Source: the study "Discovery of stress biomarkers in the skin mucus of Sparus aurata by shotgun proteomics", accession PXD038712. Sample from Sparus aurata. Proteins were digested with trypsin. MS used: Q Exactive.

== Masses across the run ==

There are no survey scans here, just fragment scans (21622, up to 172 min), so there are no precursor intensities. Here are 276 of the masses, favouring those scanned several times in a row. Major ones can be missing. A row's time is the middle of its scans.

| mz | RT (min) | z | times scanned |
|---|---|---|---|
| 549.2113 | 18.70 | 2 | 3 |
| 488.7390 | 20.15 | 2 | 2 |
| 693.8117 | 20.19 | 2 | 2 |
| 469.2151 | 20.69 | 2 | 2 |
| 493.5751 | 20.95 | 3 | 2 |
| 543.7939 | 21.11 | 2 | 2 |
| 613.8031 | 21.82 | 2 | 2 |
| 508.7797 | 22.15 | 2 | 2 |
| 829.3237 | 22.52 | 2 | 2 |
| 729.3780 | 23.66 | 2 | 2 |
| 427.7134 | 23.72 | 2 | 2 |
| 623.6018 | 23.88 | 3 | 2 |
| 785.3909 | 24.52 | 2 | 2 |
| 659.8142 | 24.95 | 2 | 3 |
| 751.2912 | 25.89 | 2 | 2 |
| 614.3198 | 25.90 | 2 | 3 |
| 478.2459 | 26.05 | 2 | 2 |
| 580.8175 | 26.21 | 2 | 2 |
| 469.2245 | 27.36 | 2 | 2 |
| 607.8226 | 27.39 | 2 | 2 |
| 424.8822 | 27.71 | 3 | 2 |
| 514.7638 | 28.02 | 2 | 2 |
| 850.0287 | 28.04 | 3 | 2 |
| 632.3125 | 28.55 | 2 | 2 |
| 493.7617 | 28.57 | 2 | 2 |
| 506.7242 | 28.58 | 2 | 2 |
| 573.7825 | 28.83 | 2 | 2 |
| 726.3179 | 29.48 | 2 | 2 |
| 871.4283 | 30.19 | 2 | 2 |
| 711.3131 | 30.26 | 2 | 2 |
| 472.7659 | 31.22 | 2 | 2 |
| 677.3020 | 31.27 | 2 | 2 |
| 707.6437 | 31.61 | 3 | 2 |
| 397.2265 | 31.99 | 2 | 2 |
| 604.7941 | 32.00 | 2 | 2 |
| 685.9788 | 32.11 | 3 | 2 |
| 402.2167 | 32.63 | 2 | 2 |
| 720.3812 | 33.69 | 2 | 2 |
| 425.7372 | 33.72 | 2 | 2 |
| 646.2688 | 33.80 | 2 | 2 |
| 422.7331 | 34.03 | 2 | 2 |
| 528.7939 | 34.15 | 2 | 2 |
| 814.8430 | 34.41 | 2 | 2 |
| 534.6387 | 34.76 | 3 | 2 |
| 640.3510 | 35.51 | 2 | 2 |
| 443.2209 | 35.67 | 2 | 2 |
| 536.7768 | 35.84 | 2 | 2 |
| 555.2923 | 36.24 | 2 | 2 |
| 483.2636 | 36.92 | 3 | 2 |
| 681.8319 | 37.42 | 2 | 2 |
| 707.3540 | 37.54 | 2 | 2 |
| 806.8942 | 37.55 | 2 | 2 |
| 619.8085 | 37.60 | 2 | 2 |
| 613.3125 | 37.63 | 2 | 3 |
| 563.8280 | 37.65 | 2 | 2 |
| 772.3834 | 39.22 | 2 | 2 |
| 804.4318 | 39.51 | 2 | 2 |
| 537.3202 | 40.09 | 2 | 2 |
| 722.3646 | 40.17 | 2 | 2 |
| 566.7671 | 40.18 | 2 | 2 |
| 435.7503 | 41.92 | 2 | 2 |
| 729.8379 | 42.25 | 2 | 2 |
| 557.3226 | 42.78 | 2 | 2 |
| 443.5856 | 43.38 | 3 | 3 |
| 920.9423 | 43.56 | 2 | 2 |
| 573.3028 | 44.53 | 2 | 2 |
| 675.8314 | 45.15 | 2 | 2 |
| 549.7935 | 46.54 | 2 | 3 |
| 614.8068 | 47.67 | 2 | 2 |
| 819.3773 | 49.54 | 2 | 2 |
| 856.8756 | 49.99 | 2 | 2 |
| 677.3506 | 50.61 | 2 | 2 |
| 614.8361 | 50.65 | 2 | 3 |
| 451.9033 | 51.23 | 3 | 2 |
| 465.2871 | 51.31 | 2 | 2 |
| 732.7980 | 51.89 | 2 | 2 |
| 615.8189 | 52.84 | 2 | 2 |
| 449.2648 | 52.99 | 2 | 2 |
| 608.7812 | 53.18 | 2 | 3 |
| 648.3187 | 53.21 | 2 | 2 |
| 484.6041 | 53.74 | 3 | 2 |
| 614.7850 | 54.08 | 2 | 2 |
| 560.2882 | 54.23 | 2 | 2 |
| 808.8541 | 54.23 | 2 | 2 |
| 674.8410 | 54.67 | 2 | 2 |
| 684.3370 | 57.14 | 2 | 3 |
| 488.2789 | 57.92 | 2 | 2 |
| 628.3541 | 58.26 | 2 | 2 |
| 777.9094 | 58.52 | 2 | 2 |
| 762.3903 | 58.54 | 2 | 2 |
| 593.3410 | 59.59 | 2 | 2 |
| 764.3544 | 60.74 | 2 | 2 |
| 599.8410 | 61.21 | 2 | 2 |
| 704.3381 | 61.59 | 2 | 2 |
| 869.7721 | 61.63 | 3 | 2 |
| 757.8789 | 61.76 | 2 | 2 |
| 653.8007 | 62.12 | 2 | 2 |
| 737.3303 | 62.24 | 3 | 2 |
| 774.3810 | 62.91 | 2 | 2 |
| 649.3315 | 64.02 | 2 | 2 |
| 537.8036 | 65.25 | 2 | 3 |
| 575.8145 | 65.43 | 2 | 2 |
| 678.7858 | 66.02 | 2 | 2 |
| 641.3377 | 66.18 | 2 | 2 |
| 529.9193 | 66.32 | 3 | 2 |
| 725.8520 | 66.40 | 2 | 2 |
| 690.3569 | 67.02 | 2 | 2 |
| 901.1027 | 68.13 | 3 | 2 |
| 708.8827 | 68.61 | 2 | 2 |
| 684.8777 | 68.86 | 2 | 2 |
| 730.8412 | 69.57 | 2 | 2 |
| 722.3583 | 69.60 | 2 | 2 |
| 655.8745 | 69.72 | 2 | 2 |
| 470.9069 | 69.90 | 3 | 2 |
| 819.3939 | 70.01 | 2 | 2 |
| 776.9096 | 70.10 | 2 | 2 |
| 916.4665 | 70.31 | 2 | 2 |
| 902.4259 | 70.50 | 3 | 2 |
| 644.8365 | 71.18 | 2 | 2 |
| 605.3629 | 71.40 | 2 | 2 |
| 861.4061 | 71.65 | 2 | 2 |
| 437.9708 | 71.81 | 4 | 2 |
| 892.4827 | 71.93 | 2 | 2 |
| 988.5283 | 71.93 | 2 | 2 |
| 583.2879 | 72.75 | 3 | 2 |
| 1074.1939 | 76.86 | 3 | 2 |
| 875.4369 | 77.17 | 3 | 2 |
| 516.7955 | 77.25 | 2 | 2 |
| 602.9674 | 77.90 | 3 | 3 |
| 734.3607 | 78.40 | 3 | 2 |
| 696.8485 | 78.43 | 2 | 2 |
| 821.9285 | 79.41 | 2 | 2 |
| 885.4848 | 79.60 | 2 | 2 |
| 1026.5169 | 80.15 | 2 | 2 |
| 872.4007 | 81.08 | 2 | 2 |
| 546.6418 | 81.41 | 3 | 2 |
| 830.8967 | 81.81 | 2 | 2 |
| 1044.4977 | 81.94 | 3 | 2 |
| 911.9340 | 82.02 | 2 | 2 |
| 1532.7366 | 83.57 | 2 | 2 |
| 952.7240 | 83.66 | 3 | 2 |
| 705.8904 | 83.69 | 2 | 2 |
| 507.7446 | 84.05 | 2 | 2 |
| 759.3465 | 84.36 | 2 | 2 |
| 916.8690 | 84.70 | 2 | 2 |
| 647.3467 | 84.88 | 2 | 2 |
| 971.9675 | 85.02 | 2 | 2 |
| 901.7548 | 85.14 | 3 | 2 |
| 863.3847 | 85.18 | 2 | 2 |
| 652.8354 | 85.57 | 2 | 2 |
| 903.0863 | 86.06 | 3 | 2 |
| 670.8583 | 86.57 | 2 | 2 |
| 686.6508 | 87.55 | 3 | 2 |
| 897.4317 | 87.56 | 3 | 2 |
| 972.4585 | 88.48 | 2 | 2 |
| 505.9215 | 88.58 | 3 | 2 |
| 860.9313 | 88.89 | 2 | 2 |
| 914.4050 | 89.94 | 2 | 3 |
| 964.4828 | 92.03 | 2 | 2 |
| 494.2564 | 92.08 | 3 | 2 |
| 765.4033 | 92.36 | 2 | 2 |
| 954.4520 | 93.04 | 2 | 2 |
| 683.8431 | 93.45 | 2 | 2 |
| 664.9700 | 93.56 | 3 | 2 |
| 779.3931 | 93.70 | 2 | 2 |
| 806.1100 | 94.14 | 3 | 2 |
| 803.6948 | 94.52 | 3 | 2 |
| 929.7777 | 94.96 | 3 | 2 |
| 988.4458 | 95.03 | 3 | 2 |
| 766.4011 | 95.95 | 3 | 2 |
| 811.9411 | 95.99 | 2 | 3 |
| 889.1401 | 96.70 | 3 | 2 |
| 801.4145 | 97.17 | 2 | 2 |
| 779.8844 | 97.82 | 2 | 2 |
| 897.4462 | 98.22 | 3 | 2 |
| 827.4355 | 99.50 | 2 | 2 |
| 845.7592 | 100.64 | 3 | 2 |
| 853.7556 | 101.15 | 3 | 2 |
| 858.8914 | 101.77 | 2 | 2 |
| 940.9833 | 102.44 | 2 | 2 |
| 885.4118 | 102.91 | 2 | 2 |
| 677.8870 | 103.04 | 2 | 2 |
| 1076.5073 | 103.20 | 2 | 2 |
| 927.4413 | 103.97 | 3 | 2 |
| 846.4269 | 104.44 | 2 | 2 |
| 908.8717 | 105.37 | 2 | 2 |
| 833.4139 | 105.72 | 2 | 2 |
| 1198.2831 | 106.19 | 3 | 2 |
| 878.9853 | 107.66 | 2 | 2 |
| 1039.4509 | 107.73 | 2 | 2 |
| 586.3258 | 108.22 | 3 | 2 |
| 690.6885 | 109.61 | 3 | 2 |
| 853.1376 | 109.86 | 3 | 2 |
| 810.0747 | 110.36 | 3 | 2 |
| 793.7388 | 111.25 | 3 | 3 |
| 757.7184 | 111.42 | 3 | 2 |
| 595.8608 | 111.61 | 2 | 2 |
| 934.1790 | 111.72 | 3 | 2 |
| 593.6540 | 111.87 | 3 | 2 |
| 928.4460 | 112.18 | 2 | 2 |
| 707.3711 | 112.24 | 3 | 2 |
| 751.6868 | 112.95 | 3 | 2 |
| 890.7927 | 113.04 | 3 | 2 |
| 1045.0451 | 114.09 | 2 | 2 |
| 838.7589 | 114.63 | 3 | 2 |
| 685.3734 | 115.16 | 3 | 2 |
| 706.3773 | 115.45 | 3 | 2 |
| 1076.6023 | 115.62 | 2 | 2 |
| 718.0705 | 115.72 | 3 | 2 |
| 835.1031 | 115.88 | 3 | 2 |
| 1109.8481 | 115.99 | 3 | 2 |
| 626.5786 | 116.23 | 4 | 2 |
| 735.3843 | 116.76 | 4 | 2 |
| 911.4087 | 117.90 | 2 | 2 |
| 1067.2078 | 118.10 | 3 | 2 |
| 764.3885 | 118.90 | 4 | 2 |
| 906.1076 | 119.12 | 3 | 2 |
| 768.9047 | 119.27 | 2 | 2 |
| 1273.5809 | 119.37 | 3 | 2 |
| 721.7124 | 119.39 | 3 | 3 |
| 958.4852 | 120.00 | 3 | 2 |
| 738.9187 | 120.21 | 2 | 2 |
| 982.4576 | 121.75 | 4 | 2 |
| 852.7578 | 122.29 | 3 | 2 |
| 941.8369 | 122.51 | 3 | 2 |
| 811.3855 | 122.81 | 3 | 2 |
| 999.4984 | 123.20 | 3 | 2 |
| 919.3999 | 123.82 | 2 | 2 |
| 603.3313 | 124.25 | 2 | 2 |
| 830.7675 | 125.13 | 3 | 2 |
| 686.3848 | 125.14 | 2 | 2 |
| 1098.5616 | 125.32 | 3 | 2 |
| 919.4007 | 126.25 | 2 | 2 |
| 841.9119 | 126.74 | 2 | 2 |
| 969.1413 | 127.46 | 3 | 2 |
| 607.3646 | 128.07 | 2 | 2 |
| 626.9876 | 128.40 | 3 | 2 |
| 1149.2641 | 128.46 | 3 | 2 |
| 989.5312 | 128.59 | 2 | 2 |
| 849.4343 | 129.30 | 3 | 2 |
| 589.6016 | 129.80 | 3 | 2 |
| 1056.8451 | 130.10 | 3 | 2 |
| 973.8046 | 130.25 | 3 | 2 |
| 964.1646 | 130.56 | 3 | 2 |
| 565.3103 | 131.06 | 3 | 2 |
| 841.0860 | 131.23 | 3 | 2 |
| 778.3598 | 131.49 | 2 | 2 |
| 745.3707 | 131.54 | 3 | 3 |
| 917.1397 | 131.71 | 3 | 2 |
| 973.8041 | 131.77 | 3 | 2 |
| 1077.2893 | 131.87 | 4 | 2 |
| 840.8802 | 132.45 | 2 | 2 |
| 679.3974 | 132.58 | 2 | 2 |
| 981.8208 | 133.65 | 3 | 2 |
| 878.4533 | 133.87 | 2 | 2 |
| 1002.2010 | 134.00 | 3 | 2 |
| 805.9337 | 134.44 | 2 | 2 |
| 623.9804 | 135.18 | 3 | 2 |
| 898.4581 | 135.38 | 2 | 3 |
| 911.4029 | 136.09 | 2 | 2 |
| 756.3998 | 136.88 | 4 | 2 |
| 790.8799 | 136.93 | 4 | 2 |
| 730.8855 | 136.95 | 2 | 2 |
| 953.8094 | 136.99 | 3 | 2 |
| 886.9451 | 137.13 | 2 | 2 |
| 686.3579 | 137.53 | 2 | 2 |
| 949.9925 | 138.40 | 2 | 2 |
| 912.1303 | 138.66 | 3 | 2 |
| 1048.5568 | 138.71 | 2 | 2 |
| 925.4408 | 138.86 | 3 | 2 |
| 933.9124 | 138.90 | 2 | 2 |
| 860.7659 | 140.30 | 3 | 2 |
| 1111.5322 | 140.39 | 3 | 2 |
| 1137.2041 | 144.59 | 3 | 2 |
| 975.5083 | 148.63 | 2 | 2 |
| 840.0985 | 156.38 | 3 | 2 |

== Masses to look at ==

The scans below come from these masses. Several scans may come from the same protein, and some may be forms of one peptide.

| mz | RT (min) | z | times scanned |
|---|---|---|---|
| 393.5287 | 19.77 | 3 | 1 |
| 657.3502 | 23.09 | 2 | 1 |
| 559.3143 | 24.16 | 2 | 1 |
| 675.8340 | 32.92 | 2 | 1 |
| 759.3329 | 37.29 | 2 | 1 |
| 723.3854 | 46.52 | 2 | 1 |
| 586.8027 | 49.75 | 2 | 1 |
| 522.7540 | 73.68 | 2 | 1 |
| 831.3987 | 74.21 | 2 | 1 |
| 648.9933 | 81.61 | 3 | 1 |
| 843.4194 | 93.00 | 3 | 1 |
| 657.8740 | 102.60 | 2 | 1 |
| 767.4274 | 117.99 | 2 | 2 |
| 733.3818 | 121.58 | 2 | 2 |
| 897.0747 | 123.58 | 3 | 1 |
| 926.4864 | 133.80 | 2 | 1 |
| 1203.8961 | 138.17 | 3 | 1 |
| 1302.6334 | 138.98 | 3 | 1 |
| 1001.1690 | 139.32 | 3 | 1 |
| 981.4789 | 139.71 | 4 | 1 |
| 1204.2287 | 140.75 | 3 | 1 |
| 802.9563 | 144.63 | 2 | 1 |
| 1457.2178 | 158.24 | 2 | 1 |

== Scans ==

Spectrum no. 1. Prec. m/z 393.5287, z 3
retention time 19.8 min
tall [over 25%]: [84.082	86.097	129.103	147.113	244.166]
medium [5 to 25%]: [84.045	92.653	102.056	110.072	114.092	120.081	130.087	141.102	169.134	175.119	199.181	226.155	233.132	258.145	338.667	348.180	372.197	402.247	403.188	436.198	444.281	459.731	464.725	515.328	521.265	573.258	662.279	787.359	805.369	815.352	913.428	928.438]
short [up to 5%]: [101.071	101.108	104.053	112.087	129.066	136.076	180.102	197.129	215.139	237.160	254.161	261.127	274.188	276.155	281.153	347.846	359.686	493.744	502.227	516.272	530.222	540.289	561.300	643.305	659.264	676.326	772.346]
Possible sequences:
1) M[Oxidation]LIEDREEK (confident)
Identified fragments:
86.097,imm. L/I
84.082,imm. K-NH3
129.103,y(1)-H2O
147.113,y(1)
84.045,imm. E-H2O
130.087,y(1)-NH3
372.197,prec-CH4SO³⁺
459.731,y(7)²⁺
233.132,a(2)
805.369,y(6)
102.056,imm. E
258.145,y(2)-H2O
338.667,y(5)²⁺
403.188,y(6)²⁺
787.359,y(6)-H2O
676.326,y(5)
104.053,imm. M
281.153,y(4)²⁺
516.272,y(8)²⁺
530.222,internal-EDRE
197.129,b(2)-CH4SO
276.155,y(2)
101.108,imm. K
261.127,b(2)
561.300,y(4)
112.087,imm. R-NH3

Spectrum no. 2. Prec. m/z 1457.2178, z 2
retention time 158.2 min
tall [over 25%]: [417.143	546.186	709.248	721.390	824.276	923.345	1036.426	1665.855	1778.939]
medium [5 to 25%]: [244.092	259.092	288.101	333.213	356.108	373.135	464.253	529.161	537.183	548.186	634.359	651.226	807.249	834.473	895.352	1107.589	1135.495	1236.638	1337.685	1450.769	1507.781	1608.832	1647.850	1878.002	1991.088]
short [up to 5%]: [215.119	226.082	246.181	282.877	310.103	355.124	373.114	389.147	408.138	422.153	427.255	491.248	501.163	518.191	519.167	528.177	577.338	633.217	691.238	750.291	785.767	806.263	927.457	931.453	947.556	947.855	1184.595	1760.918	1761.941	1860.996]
Possible sequences:
1) [Acetyl]-MNEEYDVIVLGTGLTEC[Carbamidomethyl]ILSGIMSVK (confident)
Identified fragments:
546.186,b(4)
1665.855,y(16)
923.345,b(7)
824.276,b(6)
417.143,b(3)
709.248,b(5)
1036.426,b(8)
1778.939,y(17)
721.390,y(7)
1507.781,y(14)
373.135,internal-NEE
1337.685,y(12)
1878.002,y(18)
244.092,internal-NE
464.253,y(4)
634.359,y(6)
1608.832,y(15)
288.101,b(2)
834.473,y(8)
1135.495,b(9)
529.161,b(4)-NH3
333.213,y(3)
1647.850,y(16)-H2O
1991.088,y(19)
1107.589,y(10)
1450.769,y(13)
1236.638,y(11)
537.183,internal-EEYD
895.352,a(7)
807.249,b(6)-NH3
259.092,internal-EE
246.181,y(2)
806.263,b(6)-H2O
355.124,internal-NEE-H2O
528.177,b(4)-H2O
389.147,a(3)
226.082,internal-NE-H2O
518.191,a(4)
577.338,y(5)
491.248,internal-YDVI
947.556,y(9)
422.153,internal-EEY
691.238,b(5)-H2O
427.255,internal-DVIV
408.138,internal-EYD
1760.918,y(17)-H2O

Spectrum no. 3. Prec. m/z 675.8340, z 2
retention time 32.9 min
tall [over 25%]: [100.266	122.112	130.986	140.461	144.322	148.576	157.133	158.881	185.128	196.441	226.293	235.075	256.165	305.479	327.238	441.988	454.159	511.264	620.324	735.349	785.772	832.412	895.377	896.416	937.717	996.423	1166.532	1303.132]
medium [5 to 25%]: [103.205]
Possible sequences:
1) LAAVTC[Carbamidomethyl]N[Deamidated]GVDTTK (confident)
Identified fragments:
256.165,b(3)
735.349,y(7)
996.423,y(9)
185.128,b(2)
620.324,y(6)
157.133,a(2)
895.377,y(8)
1166.532,y(11)

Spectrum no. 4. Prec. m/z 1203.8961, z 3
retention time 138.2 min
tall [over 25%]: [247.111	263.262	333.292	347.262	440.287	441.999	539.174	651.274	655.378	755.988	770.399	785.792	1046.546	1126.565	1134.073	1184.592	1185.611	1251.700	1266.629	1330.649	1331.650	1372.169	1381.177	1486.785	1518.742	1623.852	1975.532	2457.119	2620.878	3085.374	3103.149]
Possible sequences:
1) DNADGTYNVEYTPFENGVHNVQVLYDNTPVPK (probable)
Identified fragments:
440.287,y(4)
1134.073,y(20)²⁺
1330.649,y(23)²⁺
1184.592,y(21)²⁺
1623.852,y(14)
1486.785,y(13)
770.399,y(7)
1046.546,y(9)
1518.742,y(26)²⁺
655.378,y(6)

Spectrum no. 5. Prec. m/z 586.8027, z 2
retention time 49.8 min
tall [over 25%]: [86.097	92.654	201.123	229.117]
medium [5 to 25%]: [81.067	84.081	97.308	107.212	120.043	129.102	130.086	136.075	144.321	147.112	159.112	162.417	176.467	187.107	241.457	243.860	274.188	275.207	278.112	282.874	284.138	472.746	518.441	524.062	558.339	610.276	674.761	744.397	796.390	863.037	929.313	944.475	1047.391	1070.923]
Possible sequences:
1) DLAEDAPWKK (confident)
Identified fragments:
201.123,a(2)
229.117,b(2)
86.097,imm. L/I
129.102,y(1)-H2O
84.081,imm. K-NH3
944.475,y(8)
284.138,internal-PW
558.339,y(4)
147.112,y(1)
744.397,y(6)
275.207,y(2)
130.086,y(1)-NH3
472.746,y(8)²⁺

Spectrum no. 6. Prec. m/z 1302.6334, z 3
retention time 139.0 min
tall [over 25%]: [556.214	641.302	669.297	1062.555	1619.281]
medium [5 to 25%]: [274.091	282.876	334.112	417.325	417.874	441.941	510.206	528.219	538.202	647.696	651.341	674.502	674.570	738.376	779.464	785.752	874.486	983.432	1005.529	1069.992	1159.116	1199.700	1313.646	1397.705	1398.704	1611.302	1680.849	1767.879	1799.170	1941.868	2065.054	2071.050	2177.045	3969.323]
Possible sequences:
1) YN[Ammonia-loss]GTHIPESPLQFYVNHASSPSVTAYGPGLSYGVANK (unlikely)
Identified fragments:
556.214,b(5)
669.297,b(6)
1619.281,y(31)²⁺
641.302,a(6)
1062.555,y(11)
1680.849,y(17)
528.219,a(5)
538.202,b(5)-H2O
2177.045,y(22)
1005.529,y(10)
1398.704,y(14) iso1
738.376,y(7)
1397.705,y(14)
1069.992,b(19)²⁺
1767.879,y(18)
651.341,y(6)

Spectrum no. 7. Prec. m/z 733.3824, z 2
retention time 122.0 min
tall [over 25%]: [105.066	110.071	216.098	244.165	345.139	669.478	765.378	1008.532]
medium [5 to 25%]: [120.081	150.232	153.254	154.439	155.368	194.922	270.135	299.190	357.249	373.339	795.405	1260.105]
Possible sequences:
1) SQEIFFEVELPK (probable)
Identified fragments:
216.098,b(2)
345.139,b(3)
244.165,y(2)
1008.532,y(8)
120.081,imm. F
357.249,y(3)

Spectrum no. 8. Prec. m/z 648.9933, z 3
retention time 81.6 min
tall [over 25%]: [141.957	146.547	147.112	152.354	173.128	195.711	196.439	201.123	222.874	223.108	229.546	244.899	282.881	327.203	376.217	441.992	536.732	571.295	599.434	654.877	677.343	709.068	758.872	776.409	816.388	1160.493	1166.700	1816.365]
Possible sequences:
1) LSLDFNNHEVVSDVTQK (confident)
Identified fragments:
201.123,b(2)
173.128,a(2)
376.217,y(3)
147.112,y(1)
758.872,y(13)²⁺
816.388,y(14)²⁺
571.295,y(10)²⁺
677.343,y(6)
776.409,y(7)

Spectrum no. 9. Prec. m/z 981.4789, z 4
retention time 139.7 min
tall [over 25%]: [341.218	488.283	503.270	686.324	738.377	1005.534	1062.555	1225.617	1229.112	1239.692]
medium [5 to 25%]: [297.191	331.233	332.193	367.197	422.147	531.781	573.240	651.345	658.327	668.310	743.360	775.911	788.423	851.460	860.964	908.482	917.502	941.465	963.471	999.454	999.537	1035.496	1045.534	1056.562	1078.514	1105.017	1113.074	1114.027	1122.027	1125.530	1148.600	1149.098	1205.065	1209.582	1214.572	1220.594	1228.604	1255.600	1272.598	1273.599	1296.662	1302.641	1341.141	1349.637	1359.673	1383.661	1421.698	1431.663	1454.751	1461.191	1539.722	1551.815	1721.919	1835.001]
Possible sequences:
1) YNGTHIPESPLQFYVNHASSPSVTAYGPGLSYGVANK (probable)
Identified fragments:
1005.534,y(10)
1062.555,y(11)
686.324,b(6)
738.377,y(7)
1225.617,y(12)
503.270,y(10)²⁺
488.283,y(5)
651.345,y(6)
658.327,a(6)
332.193,y(3)
908.482,y(9)
1122.027,b(20)²⁺
573.240,b(5)
1349.637,b(25)²⁺
851.460,y(8)
1078.514,b(19)²⁺
1205.065,b(22)-H2O²⁺
999.454,b(9)
1296.662,y(13)
1209.582,b(11)
1341.141,b(25)-NH3²⁺
531.781,y(11)²⁺
668.310,b(6)-H2O
1045.534,y(11)-NH3

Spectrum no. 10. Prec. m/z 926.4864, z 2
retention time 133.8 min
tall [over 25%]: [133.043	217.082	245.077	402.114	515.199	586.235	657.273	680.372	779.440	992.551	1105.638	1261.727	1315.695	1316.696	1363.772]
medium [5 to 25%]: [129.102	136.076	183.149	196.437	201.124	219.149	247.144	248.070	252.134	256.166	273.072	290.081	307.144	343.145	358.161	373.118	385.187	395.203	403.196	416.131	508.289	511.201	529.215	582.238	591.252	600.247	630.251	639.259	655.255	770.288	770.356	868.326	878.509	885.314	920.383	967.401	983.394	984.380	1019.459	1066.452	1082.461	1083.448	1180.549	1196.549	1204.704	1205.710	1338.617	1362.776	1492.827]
Possible sequences:
1) LSC[Carbamidomethyl]ETGVINVVTALYGR (confident)
Identified fragments:
1105.638,y(10)
992.551,y(9)
1261.727,y(12)
779.440,y(7)
680.372,y(6)
133.043,imm. C(cam)
1363.772,y(13) iso1
395.203,y(3)
1362.776,y(13)
508.289,y(4)
878.509,y(8)
343.145,b(3)-H2O
1205.710,y(11) iso1
136.076,imm. Y
201.124,b(2)
630.251,b(6)-H2O
1204.704,y(11)

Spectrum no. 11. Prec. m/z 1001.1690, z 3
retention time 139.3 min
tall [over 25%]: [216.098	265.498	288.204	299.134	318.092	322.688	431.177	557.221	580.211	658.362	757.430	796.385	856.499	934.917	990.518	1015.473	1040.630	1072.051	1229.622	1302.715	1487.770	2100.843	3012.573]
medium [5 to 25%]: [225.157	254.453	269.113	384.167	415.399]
Possible sequences:
1) ISDDISTQYPVVDHEFDALVVGAGGAGLR (probable)
Identified fragments:
757.430,y(9)
658.362,y(8)
1229.622,y(24)²⁺
318.092,internal-SDD
1302.715,y(14)
431.177,b(4)
1040.630,y(12)
856.499,y(10)
288.204,y(2)

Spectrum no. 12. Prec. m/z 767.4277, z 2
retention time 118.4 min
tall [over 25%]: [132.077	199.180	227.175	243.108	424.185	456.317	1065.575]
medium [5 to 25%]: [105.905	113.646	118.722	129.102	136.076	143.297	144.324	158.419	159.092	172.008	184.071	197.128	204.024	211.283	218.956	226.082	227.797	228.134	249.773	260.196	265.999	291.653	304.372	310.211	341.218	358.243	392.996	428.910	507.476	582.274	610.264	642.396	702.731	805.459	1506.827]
Possible sequences:
1) LLNQPYYWPVIK (confident)
Identified fragments:
456.317,y(4)
1065.575,y(8)
199.180,a(2)
243.108,internal-NQ
227.175,b(2)
424.185,internal-PYY
260.196,y(2)
341.218,b(3)
805.459,y(6)
310.211,internal-PVI
642.396,y(5)
610.264,internal-PYYW
228.134,internal-LN
136.076,imm. Y
129.102,y(1)-H2O
197.128,internal-PV
159.092,imm. W

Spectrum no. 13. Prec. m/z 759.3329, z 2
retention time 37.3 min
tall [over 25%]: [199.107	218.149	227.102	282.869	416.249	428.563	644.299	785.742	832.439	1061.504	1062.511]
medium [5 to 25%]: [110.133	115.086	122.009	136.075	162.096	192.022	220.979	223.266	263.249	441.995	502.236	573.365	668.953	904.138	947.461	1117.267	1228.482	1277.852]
Possible sequences:
1) DDPENDSSELPTAK (probable)
Identified fragments:
416.249,y(4)
832.439,y(8)
218.149,y(2)
644.299,y(12)²⁺
1061.504,y(10)
947.461,y(9)

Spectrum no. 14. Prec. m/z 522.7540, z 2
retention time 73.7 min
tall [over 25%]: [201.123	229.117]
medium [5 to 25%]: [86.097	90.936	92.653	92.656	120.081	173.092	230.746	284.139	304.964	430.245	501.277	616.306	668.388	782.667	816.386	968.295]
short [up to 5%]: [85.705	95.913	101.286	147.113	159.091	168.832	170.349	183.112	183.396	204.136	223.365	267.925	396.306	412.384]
Against scan 5, the neutral mass is about 128.10 Da lighter. Shared peaks include that scan's b(2) and y(1). Moved by the same mass: scan 5's y(4) to 430.245 (y(3) here), y(6) to 616.306 (y(5) here), y(8) to 816.386 (y(7) here).
Possible sequences:
1) DLAEDAPWK (confident)
Identified fragments:
201.123,a(2)
229.117,b(2)
86.097,imm. L/I
430.245,y(3)
284.139,internal-PW
616.306,y(5)
501.277,y(4)
816.386,y(7)
159.091,imm. W
147.113,y(1)

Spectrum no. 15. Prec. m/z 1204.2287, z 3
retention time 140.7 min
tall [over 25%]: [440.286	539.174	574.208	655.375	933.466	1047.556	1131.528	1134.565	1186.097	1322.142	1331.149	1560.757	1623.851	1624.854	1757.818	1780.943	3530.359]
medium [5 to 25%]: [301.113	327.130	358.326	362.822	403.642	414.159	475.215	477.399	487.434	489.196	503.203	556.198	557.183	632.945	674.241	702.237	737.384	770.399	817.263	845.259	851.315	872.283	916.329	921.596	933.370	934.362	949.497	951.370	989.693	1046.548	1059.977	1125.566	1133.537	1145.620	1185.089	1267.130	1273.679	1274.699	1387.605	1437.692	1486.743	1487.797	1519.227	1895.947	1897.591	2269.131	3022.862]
Against scan 4, the neutral mass is about 1.00 Da heavier. Shared peaks include scan 4's y(4), y(6), y(7), y(9) and y(14). Shifted by that mass, divided by the ion's charge: scan 4's y(20)²⁺ to 1134.565, y(21)²⁺ to 1185.089, y(23)²⁺ to 1331.149, y(26)²⁺ to 1519.227.
Possible sequences:
1) DNADGTYNVEYTPFEN[Deamidated]GVHNVQVLYDNTPVPK (likely)
2) DNADGTYNVEYTPFENGVHN[Deamidated]VQVLYDNTPVPK (unlikely)
Same sequence; the site is what is uncertain.
Identified fragments for the first candidate:
1134.565,y(20)²⁺
655.375,y(6)
440.286,y(4)
1331.149,y(23)²⁺
1560.757,y(27)-H2O²⁺
1624.854,y(14) iso1
1623.851,y(14)
933.466,y(8)
574.208,b(6)
1047.556,y(9) iso1
1322.142,y(23)-H2O²⁺
1046.548,y(9)
1437.692,y(25)²⁺
1145.620,y(10)
1185.089,y(21)²⁺
1273.679,y(11)
851.315,b(8)
1519.227,y(26)²⁺
770.399,y(7)
489.196,internal-PFEN[Deamidated]
556.198,b(6)-H2O
1125.566,y(20)-H2O²⁺
557.183,b(6)-NH3
301.113,b(3)
475.215,internal-TPFE

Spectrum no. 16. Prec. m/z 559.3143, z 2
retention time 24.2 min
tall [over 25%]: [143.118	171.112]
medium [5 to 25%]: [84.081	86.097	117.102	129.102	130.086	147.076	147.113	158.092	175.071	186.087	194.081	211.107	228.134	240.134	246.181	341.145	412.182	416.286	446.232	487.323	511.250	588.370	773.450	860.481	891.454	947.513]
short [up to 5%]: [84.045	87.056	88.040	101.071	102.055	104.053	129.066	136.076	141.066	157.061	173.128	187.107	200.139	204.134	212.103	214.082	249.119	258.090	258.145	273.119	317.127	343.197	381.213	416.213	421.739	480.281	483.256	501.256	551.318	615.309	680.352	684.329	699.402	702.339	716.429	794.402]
Possible sequences:
1) AVSSGQTAGLVK (confident)
Identified fragments:
143.118,a(2)
171.112,b(2)
947.513,y(10)
773.450,y(8)
588.370,y(6)
147.113,y(1)
416.286,y(4)
158.092,internal-GQ-CO
129.102,y(1)-H2O
487.323,y(5)
860.481,y(9)
175.071,internal-SS
186.087,internal-GQ
86.097,imm. L/I
147.076,internal-SS-CO
84.081,imm. K-NH3
130.086,y(1)-NH3
246.181,y(2)
240.134,b(3)-H2O
258.145,b(3)
101.071,imm. Q
84.045,imm. Q-NH3
129.066,internal-AG
187.107,internal-VS
157.061,internal-SS-H2O
716.429,y(7)
684.329,b(8)-H2O
343.197,internal-TAGL
702.339,b(8)
273.119,internal-SGQ
421.739,y(9)-H2O²⁺
699.402,y(7)-NH3
Likely interfering peptide: VQPNEAVYAK [z=2] - b(2) 228.134, y(3) 381.213, y(4) 480.281, y(5) 551.318, y(7) 794.402, y(8) 891.454

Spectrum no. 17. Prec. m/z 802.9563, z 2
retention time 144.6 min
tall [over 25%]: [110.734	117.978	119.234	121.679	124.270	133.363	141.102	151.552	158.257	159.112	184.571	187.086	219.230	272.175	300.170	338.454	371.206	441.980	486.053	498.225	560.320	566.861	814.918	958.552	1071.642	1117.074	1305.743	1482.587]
Possible sequences:
1) LWAYLTIQQLLDK (probable)
Identified fragments:
300.170,b(2)
958.552,y(8)
272.175,a(2)
1305.743,y(11)
371.206,b(3)
1071.642,y(9)

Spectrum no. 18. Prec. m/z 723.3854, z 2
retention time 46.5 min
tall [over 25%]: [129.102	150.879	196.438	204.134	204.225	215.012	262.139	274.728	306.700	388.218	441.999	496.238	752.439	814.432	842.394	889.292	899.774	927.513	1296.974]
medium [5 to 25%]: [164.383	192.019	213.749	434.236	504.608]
Possible sequences:
1) KGEITGEVLMPSGK (probable)
Identified fragments:
388.218,y(4)
927.513,b(9)
129.102,y(1)-H2O
204.134,y(2)
814.432,b(8)

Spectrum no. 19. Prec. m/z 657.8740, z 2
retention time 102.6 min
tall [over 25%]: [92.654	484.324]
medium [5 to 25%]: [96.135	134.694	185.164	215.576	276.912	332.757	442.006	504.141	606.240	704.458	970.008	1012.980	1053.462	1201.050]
Possible sequences:
1) VIFEGGLDPIVR (possible)
Identified fragments:
484.324,y(4)
185.164,a(2)

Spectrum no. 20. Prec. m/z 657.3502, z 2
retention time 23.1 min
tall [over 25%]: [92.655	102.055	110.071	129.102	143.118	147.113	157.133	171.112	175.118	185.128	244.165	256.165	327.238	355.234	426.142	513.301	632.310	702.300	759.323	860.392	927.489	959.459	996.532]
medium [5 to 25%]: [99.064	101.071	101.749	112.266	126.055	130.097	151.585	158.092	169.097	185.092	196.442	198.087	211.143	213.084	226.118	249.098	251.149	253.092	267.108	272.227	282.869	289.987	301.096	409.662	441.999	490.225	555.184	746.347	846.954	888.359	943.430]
Possible sequences:
1) LAAVVNNTANGNR (confident)
Identified fragments:
185.128,b(2)
256.165,b(3)
959.459,y(9)
860.392,y(8)
157.133,a(2)
175.118,y(1)
327.238,a(4)
355.234,b(4)
632.310,y(6)
158.092,y(1)-NH3
746.347,y(7)

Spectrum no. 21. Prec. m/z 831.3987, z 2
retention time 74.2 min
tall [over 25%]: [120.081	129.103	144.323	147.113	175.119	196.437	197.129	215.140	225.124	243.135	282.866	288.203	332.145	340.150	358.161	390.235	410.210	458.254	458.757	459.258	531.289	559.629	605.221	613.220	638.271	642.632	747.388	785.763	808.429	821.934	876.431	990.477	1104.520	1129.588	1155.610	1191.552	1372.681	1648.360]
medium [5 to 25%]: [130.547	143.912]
Possible sequences:
1) ELDLSNNELQ[Deamidated]DSGVK (probable)
Identified fragments:
1191.552,y(11)
215.140,a(2)
225.124,b(2)-H2O
340.150,b(3)-H2O
1104.520,y(10)
390.235,y(4)
747.388,y(7)
147.113,y(1)
358.161,b(3)
129.103,y(1)-H2O
876.431,y(8)
243.135,b(2)
990.477,y(9)

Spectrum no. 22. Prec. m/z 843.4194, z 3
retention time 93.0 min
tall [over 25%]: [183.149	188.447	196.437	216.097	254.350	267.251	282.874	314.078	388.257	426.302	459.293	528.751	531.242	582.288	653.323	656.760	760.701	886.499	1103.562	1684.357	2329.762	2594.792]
Possible sequences: unknown

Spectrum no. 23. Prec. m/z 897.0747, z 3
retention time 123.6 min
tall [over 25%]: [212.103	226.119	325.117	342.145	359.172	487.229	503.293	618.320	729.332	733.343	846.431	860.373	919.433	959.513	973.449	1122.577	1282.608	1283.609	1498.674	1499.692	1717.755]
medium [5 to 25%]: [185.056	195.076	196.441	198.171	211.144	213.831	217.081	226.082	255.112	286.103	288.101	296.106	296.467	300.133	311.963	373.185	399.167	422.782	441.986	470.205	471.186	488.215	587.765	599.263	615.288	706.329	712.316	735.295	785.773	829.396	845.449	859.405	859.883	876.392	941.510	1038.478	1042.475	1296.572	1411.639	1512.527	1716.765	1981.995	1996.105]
Possible sequences:
1) NPFQQNMLSMSEC[Carbamidomethyl]YILDNGGNKK via the M+1 peak (probable)
Identified fragments:
503.293,y(5)
342.145,b(3)-NH3
359.172,b(3)
487.229,b(4)
973.449,b(8)
860.373,b(7)
212.103,b(2)
729.332,b(6)
470.205,b(4)-NH3
615.288,b(5)
1042.475,b(9)-H2O
373.185,internal-PFQ
845.449,y(8)
941.510,y(9)-NH3
195.076,b(2)-NH3

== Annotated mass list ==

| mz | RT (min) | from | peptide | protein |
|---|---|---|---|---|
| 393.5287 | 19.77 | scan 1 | M[Oxidation]LIEDREEK | ITIH3 |
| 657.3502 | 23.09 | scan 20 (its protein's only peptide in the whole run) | LAAVVNNTANGNR | NCK1 (rests on one peptide) |
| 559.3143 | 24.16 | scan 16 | AVSSGQTAGLVK | ITIH3 |
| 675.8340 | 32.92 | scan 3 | LAAVTC[Carbamidomethyl]N[Deamidated]GVDTTK | Septin (A0A671WH03) |
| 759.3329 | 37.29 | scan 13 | DDPENDSSELPTAK | USP7 |
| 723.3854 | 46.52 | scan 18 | KGEITGEVLMPSGK | FLNB |
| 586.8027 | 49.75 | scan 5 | DLAEDAPWKK | FLNB |
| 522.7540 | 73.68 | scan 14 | DLAEDAPWK | FLNB |
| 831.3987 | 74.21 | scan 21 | ELDLSNNELQ[Deamidated]DSGVK | a variant or close relative of NACHT domain-containing protein (A0A671XAQ4) |
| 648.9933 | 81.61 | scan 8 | LSLDFNNHEVVSDVTQK | NACHT domain-containing protein (A0A671XAQ4) |
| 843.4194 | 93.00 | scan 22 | unknown | - |
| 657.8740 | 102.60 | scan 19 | VIFEGGLDPIVR (uncertain) | a variant or close relative of Eosinophil peroxidase-like (A0A671V1D3), if the peptide is right |
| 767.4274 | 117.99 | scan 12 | LLNQPYYWPVIK | JUP |
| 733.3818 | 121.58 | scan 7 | SQEIFFEVELPK | ITIH3 |
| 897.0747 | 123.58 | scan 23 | NPFQQNMLSMSEC[Carbamidomethyl]YILDNGGNKK via the M+1 peak | scinla |
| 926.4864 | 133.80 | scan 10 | LSC[Carbamidomethyl]ETGVINVVTALYGR | SUEL-type lectin domain-containing protein (A0A671U3B8) |
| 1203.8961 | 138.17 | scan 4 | DNADGTYNVEYTPFENGVHNVQVLYDNTPVPK | FLNB |
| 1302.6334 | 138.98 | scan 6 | YN[Ammonia-loss]GTHIPESPLQFYVNHASSPSVTAYGPGLSYGVANK (only a guess) | FLNB, if the peptide is right |
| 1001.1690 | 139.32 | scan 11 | ISDDISTQYPVVDHEFDALVVGAGGAGLR | SDHA |
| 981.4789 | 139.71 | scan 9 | YNGTHIPESPLQFYVNHASSPSVTAYGPGLSYGVANK | FLNB |
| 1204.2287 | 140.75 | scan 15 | DNADGTYNVEYTPFEN[Deamidated]GVHNVQVLYDNTPVPK (site uncertain) | FLNB |
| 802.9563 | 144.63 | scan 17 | LWAYLTIQQLLDK | ITIH3 |
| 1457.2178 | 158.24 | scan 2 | [Acetyl]-MNEEYDVIVLGTGLTEC[Carbamidomethyl]ILSGIMSVK | GDI2 |

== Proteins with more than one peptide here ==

- Scans 1, 7, 16 and 17: 4 peptides of Inter-alpha-trypsin inhibitor heavy chain H3 (ITIH3, A0A671VC43). These scans cover residues 88-99, 132-143, 386-394 and 562-574 of its 886 residues.
- Scans 4, 5, 9, 14, 15 and 18: 5 peptides of Filamin B (FLNB, A0A671XU40). These scans cover residues 7-16, 1281-1312, 1758-1771 and 1803-1839 of its 2605 residues. Scan 6 may belong here too.
- Scans 8 and 21: 2 peptides of NACHT domain-containing protein (A0A671XAQ4) or of its close relatives.